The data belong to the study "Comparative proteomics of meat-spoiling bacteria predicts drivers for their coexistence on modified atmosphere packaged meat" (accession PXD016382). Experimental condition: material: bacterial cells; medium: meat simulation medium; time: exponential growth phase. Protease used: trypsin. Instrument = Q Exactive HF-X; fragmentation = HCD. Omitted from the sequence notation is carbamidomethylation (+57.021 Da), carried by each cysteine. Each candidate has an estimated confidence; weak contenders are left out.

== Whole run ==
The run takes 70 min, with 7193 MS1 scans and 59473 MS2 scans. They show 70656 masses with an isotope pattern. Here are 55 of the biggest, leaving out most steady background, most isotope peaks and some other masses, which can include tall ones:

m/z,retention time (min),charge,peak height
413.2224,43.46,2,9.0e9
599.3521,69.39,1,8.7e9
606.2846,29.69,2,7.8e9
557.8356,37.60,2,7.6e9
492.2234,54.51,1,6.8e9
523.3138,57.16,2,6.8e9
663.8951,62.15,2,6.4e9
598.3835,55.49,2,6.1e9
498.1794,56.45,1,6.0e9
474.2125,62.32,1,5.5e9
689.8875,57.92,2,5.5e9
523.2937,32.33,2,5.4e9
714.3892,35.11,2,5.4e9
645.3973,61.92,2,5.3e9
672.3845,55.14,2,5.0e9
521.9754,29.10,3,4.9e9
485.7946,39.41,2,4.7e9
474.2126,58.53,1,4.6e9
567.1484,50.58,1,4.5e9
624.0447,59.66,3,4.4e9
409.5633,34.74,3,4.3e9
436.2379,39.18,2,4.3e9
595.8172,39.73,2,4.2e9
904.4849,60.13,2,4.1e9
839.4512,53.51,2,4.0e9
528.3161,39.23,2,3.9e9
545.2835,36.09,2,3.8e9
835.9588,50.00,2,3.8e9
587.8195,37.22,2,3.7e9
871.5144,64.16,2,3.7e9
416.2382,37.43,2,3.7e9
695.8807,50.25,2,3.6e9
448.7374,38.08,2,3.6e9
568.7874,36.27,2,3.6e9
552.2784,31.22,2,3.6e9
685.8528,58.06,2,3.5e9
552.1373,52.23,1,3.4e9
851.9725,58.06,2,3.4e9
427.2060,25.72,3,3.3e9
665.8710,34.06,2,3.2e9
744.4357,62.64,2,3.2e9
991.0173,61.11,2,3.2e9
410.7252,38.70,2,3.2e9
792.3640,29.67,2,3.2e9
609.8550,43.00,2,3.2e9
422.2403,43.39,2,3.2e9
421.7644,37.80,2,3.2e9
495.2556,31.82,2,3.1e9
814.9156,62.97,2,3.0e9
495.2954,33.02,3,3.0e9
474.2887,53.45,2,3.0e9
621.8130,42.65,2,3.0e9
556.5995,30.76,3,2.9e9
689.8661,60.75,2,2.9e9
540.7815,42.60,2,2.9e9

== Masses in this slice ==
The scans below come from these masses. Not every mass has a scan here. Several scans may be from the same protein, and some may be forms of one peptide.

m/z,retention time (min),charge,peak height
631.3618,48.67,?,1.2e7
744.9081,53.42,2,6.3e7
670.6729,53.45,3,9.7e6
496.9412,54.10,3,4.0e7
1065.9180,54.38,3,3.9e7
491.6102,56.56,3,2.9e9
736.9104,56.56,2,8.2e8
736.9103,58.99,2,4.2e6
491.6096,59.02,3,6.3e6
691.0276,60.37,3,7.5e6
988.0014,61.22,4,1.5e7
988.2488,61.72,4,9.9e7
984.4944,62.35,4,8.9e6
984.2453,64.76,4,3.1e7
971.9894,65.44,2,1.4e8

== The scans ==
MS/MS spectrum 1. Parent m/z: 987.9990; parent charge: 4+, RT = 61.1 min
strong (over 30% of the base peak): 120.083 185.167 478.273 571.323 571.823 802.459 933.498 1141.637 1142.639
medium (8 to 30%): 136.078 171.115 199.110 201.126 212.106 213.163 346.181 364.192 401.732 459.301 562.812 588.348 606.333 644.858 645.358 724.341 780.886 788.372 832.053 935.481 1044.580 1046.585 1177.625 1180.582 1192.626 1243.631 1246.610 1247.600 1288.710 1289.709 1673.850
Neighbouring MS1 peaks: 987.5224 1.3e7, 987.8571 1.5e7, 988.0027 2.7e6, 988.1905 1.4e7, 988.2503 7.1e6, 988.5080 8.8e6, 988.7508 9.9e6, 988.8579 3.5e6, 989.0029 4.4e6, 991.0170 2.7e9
What each peak is: 120.083 -> imm F | 185.167 -> a2 | 213.163 -> b2 | 364.192 -> y3-NH3 | 401.732 -> y8^2 | 478.273 -> y4 | 606.333 -> y6 | 802.459 -> y8 | 933.498 -> y9 | 1046.585 -> y10 | 1177.625 -> y11
Rank 1: VLPTPMM[Oxidation]NIINGGSHADNKVDFQEFMIMPVGAPSFK
Estimated probability: 30%
Other possibilities: VLPTPM[Oxidation]MNIINGGSHADNKVDFQEFMIMPVGAPSFK - 25%; none of these - 45%

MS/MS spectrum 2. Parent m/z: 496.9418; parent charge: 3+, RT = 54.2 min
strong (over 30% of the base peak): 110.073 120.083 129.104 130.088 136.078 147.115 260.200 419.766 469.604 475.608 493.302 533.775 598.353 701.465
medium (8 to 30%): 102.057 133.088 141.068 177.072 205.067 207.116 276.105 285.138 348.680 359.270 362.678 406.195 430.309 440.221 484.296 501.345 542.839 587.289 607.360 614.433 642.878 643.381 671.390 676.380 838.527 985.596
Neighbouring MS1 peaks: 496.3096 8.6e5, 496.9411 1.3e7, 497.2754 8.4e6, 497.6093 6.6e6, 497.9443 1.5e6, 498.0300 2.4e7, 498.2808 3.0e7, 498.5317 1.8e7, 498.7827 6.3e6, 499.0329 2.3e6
What each peak is: 102.057 -> imm E | 110.073 -> imm H | 120.083 -> imm F | 129.104 -> y1-H2O | 130.088 -> y1-NH3 | 141.068 -> b2-CH4SO | 147.115 -> y1 | 177.072 -> a2 | 205.067 -> b2 | 260.200 -> y2 | 276.105 -> b3 | 285.138 -> internal FH | 359.270 -> y3 | 419.766 -> y8^2 | 430.309 -> y4 | 440.221 -> b5-CH4SO | 475.608 -> precursor-CH4SO^3 | 484.296 -> y9-H2O^2 | 493.302 -> y9^2 | 501.345 -> y5 | 542.839 -> y10^2 | 587.289 -> b6-CH4SO | 598.353 -> y11-H2O^2 | 607.360 -> y11^2 | 614.433 -> y6 | 642.878 -> y12^2 | 643.381 -> y12^2+i | 671.390 -> y13^2 | 701.465 -> y7 | 838.527 -> y8 | 985.596 -> y9
Rank 1: M[Oxidation]GAEVFHSLAAVLK
Estimated probability: 99%

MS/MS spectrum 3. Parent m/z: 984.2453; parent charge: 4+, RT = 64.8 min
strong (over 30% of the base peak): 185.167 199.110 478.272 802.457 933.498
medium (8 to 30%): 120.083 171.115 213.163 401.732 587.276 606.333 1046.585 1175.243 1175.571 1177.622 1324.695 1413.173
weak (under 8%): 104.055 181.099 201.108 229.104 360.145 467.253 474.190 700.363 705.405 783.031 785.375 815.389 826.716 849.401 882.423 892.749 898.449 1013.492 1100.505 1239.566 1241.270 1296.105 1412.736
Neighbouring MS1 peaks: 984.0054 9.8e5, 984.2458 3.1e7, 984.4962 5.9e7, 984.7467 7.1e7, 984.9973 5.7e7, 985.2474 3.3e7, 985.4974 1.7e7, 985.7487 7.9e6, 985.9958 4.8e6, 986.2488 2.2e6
What each peak is: 104.055 -> imm M | 120.083 -> imm F | 171.115 -> internal PT-CO | 181.099 -> internal PT-H2O | 185.167 -> a2 | 199.110 -> internal PT | 201.108 -> internal PM-CO | 213.163 -> b2 | 229.104 -> internal PM | 360.145 -> internal PMM | 401.732 -> y8^2 | 467.253 -> y9^2 | 474.190 -> internal PMMN | 478.272 -> y4 | 587.276 -> internal PMMNI | 606.333 -> y6 | 700.363 -> internal PMMNII | 705.405 -> y7 | 802.457 -> y8 | 933.498 -> y9 | 1046.585 -> y10 | 1175.243 -> y32^3 | 1175.571 -> y32^3+i | 1177.622 -> y11 | 1241.270 -> y34^3 | 1324.695 -> y12
Rank 1: VLPTPMMNIIN[Deamidated]GGSHADNKVDFQEFMIMPVGAPSFK
Estimated probability: 60%
Other possibilities: VLPTPMMN[Deamidated]IINGGSHADNKVDFQEFMIMPVGAPSFK - 15%; VLPTPMMNIINGGSHADN[Deamidated]KVDFQEFMIMPVGAPSFK - 10%; none of these - 15%

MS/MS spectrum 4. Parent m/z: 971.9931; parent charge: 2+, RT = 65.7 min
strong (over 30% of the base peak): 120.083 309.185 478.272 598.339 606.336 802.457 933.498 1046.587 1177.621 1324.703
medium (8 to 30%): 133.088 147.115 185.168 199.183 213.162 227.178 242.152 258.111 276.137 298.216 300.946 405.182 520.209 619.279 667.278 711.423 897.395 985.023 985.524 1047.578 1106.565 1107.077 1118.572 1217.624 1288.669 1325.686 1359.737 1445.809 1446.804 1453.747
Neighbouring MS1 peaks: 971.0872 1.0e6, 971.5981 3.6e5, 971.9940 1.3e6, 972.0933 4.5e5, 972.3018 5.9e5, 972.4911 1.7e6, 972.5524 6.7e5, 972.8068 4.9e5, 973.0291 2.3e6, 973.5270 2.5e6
What each peak is: 120.083 -> imm F | 147.115 -> y1 | 258.111 -> internal QE | 276.137 -> internal FQ | 405.182 -> internal FQE | 478.272 -> y4 | 520.209 -> internal DFQE | 606.336 -> y6 | 619.279 -> b5 | 802.457 -> y8 | 897.395 -> b7 | 933.498 -> y9 | 1046.587 -> y10 | 1177.621 -> y11 | 1324.703 -> y12 | 1453.747 -> y13
Rank 1: VDFQEFMIMPVGAPSFK
Estimated probability: 99%

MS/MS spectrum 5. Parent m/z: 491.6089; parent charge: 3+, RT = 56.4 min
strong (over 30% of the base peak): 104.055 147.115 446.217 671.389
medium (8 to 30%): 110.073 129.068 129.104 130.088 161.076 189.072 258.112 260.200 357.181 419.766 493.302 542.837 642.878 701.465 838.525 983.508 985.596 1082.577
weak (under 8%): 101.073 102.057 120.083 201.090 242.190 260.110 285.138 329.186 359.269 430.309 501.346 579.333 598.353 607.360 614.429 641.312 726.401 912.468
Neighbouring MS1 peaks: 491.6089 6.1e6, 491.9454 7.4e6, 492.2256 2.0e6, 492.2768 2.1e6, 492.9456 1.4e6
Compared with scan 2, the neutral mass is about 16.00 Da lighter. Shared peaks include that scan's y8, y8^2, y9, y9^2, y10^2, y11^2, y12^2 and y13^2. Moved by the same mass: that scan's b2 to 189.072, b3 to 260.110.
What each peak is: 101.073 -> internal GA-CO | 102.057 -> imm E | 104.055 -> imm M | 110.073 -> imm H | 120.083 -> imm F | 129.068 -> internal GA | 129.104 -> y1-H2O | 130.088 -> y1-NH3 | 147.115 -> y1 | 161.076 -> a2 | 189.072 -> b2 | 201.090 -> internal AE | 242.190 -> y2-H2O | 258.112 -> internal GAE | 260.110 -> b3 | 260.200 -> y2 | 285.138 -> internal FH | 357.181 -> internal GAEV | 359.269 -> y3 | 419.766 -> y8^2 | 430.309 -> y4 | 493.302 -> y9^2 | 501.346 -> y5 | 542.837 -> y10^2 | 598.353 -> y11-H2O^2 | 607.360 -> y11^2 | 614.429 -> y6 | 642.878 -> y12^2 | 671.389 -> y13^2 | 701.465 -> y7 | 838.525 -> y8 | 985.596 -> y9
Rank 1: MGAEVFHSLAAVLK
Estimated probability: 99%

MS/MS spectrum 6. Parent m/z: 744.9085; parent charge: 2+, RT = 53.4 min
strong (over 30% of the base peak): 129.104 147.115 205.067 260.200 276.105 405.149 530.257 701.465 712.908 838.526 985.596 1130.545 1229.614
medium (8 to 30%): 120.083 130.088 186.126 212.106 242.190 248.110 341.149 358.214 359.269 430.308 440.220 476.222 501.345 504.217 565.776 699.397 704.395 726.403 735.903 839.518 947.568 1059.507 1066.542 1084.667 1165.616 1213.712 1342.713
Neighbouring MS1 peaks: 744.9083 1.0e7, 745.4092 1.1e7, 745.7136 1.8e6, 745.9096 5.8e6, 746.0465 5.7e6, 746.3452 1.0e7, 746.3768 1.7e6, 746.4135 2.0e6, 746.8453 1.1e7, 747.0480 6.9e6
Same neutral mass as scan 2, at another charge. Shared peaks include that scan's y1, y2, y3, y4, y5, y7, y8 and y9.
What each peak is: 120.083 -> imm F | 129.104 -> y1-H2O | 130.088 -> y1-NH3 | 147.115 -> y1 | 205.067 -> b2 | 212.106 -> b3-CH4SO | 242.190 -> y2-H2O | 248.110 -> a3 | 260.200 -> y2 | 276.105 -> b3 | 341.149 -> b4-CH4SO | 359.269 -> y3 | 405.149 -> b4 | 430.308 -> y4 | 440.220 -> b5-CH4SO | 476.222 -> a5 | 501.345 -> y5 | 504.217 -> b5 | 530.257 -> b10^2 | 565.776 -> b11^2 | 701.465 -> y7 | 712.908 -> precursor-CH4SO^2 | 735.903 -> precursor-H2O^2 | 838.526 -> y8 | 985.596 -> y9 | 1059.507 -> b10 | 1066.542 -> b11-CH4SO | 1084.667 -> y10 | 1130.545 -> b11 | 1165.616 -> b12-CH4SO | 1213.712 -> y11 | 1229.614 -> b12
Rank 1: M[Oxidation]GAEVFHSLAAVLK
Estimated probability: 99%

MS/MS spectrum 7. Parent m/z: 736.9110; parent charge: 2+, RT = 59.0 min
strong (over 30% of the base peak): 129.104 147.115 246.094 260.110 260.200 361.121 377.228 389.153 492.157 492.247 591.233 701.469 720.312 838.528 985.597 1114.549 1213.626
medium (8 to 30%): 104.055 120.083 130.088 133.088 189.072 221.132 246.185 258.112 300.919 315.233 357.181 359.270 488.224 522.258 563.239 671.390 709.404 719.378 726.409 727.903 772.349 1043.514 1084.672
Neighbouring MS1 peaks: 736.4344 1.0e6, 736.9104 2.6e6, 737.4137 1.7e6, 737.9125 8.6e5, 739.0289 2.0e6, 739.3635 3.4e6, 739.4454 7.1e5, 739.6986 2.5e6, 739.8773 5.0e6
The same neutral mass as scan 5, at another charge, but 3 min later. Shared peaks include that scan's b3, y1, y2, y3, y7, y8, y9 and y13^2.
What each peak is: 104.055 -> imm M | 120.083 -> imm F | 129.104 -> y1-H2O | 130.088 -> y1-NH3 | 147.115 -> y1 | 189.072 -> b2 | 258.112 -> internal GAE | 260.110 -> b3 | 260.200 -> y2 | 357.181 -> internal GAEV | 359.270 -> y3 | 389.153 -> b4 | 488.224 -> b5 | 522.258 -> b10^2 | 671.390 -> y13^2 | 701.469 -> y7 | 727.903 -> precursor-H2O^2 | 772.349 -> b7 | 838.528 -> y8 | 985.597 -> y9 | 1043.514 -> b10 | 1084.672 -> y10 | 1114.549 -> b11 | 1213.626 -> b12
Rank 1: MGAEVFHSLAAVLK
Estimated probability: 99%

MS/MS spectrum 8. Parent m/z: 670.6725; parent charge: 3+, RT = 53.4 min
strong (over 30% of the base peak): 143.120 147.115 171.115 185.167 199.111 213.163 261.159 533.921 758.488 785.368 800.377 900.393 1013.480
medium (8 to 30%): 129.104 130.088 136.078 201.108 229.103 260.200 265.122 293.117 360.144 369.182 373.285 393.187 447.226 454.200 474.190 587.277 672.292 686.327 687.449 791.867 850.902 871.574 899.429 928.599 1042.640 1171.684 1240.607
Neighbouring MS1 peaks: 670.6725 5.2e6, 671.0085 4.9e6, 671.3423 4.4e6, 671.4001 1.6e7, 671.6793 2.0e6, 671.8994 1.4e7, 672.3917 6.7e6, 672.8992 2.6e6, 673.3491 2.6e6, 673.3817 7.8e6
What each peak is: 129.104 -> y1-H2O | 130.088 -> y1-NH3 | 147.115 -> y1 | 171.115 -> internal PT-CO | 185.167 -> a2 | 199.111 -> internal PT | 201.108 -> internal PM-CO | 213.163 -> b2 | 229.103 -> internal PM | 261.159 -> y2 | 360.144 -> internal PMM | 393.187 -> y8^2 | 447.226 -> y4 | 474.190 -> internal PMMN | 587.277 -> internal PMMNI | 672.292 -> internal PTPMMN | 686.327 -> y13^2 | 785.368 -> y8 | 791.867 -> y15-NH3^2 | 800.377 -> y15^2 | 850.902 -> y16^2 | 899.429 -> y17^2 | 900.393 -> y9 | 1013.480 -> y10 | 1240.607 -> y12
Rank 1: VLPTPMMNIIN[Deamidated]GGSHADNK
Estimated probability: 99%

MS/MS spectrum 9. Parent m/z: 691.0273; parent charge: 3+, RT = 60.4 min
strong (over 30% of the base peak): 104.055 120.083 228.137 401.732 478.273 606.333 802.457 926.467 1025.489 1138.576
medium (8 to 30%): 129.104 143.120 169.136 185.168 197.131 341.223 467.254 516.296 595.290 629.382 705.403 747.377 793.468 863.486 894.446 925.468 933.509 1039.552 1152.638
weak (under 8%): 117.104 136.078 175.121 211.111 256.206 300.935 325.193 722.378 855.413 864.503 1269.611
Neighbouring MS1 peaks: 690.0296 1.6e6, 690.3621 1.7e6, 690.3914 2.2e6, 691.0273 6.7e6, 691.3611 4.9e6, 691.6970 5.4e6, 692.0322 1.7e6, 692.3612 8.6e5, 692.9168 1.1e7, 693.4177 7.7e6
Against scan 4, the neutral mass is about 128.09 Da heavier. Shared peaks include that scan's y4, y6 and y8. Moved by the same mass: scan 4's b5 to 747.377 (b6 here), b7 to 1025.489 (b8 here).
What each peak is: 104.055 -> imm M | 120.083 -> imm F | 129.104 -> y1-H2O | 169.136 -> internal PV-CO | 197.131 -> internal PV | 228.137 -> internal VGA | 325.193 -> b3-H2O | 401.732 -> y8^2 | 467.254 -> y9^2 | 478.273 -> y4 | 606.333 -> y6 | 705.403 -> y7 | 747.377 -> b6 | 802.457 -> y8 | 894.446 -> b7 | 1025.489 -> b8 | 1138.576 -> b9 | 1269.611 -> b10
Rank 1: KVDFQEFMIMPVGAPSFK
Estimated probability: 90%

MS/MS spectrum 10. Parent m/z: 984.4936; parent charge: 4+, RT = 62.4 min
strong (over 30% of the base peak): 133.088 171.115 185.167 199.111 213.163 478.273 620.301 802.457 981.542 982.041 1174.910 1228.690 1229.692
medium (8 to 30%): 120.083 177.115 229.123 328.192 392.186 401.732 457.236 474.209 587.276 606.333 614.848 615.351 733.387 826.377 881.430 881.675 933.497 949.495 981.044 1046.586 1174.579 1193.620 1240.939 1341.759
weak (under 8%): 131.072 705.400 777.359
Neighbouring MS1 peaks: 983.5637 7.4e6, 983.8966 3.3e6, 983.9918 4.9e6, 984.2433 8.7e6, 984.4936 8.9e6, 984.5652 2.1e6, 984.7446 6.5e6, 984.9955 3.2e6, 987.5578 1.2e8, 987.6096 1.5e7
What each peak is: 120.083 -> imm F | 185.167 -> a2 | 213.163 -> b2 | 401.732 -> y8^2 | 478.273 -> y4 | 587.276 -> internal PMMNI | 606.333 -> y6 | 705.400 -> y7 | 802.457 -> y8 | 933.497 -> y9 | 1046.586 -> y10
Rank 1: VLPTPMMNIIN[Deamidated]GGSHADNKVDFQEFMIMPVGAPSFK selected as M+1
Estimated probability: 40%
Other possibilities: VLPTPMMN[Deamidated]IINGGSHADNKVDFQEFMIMPVGAPSFK selected as M+1 - 10%; VLPTPMMNIINGGSHADN[Deamidated]KVDFQEFMIMPVGAPSFK selected as M+1 - 5%; none of these - 45%

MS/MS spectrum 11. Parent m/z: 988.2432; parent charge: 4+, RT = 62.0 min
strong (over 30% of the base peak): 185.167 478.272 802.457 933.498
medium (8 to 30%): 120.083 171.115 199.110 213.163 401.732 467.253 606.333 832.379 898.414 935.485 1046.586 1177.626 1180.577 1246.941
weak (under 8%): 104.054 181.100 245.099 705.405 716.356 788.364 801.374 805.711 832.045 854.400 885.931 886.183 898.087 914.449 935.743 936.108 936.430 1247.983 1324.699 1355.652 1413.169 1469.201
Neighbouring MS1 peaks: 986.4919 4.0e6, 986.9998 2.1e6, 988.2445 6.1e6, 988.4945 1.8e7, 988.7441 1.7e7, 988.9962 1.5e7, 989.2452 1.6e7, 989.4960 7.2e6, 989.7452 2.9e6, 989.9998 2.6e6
What each peak is: 104.054 -> imm M | 120.083 -> imm F | 171.115 -> internal PT-CO | 181.100 -> internal PT-H2O | 185.167 -> a2 | 199.110 -> internal PT | 213.163 -> b2 | 401.732 -> y8^2 | 467.253 -> y9^2 | 478.272 -> y4 | 606.333 -> y6 | 705.405 -> y7 | 716.356 -> internal PMM[Oxidation]NII | 802.457 -> y8 | 933.498 -> y9 | 1046.586 -> y10 | 1177.626 -> y11 | 1180.577 -> y32^3 | 1324.699 -> y12
Rank 1: VLPTPMM[Oxidation]NIIN[Deamidated]GGSHADNKVDFQEFMIMPVGAPSFK
Estimated probability: 20%
Other possibilities: VLPTPM[Oxidation]MNIIN[Deamidated]GGSHADNKVDFQEFMIMPVGAPSFK - 20%; VLPTPM[Oxidation]MNIINGGSHADN[Deamidated]KVDFQEFMIMPVGAPSFK - 15%; none of these - 45%

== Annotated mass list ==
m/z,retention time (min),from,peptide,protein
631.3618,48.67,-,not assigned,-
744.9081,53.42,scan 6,M[Oxidation]GAEVFHSLAAVLK,eno
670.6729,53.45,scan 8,VLPTPMMNIIN[Deamidated]GGSHADNK,eno
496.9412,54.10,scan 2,M[Oxidation]GAEVFHSLAAVLK,eno
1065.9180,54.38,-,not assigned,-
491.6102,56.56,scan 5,MGAEVFHSLAAVLK,eno
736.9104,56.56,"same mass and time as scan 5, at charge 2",MGAEVFHSLAAVLK,eno
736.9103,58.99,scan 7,MGAEVFHSLAAVLK,eno
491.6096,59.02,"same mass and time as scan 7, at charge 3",MGAEVFHSLAAVLK,eno
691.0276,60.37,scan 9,KVDFQEFMIMPVGAPSFK,eno
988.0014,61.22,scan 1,VLPTPMM[Oxidation]NIINGGSHADNKVDFQEFMIMPVGAPSFK (only a guess),"eno, if the peptide is right"
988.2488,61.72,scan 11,VLPTPMM[Oxidation]NIIN[Deamidated]GGSHADNKVDFQEFMIMPVGAPSFK (only a guess),"eno, if the peptide is right"
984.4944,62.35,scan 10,VLPTPMMNIIN[Deamidated]GGSHADNKVDFQEFMIMPVGAPSFK selected as M+1 (only a guess),"eno, if the peptide is right"
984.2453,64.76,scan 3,VLPTPMMNIIN[Deamidated]GGSHADNKVDFQEFMIMPVGAPSFK (site uncertain),eno
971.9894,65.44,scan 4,VDFQEFMIMPVGAPSFK,eno

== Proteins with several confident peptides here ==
- Scans 2, 3, 4, 5, 6, 7, 8 and 9: 5 peptides of Enolase (eno, A0A2R7ZY60). These scans cover residues 141-176 and 181-194 of its 431 residues. Scans 1, 10 and 11 may belong here too.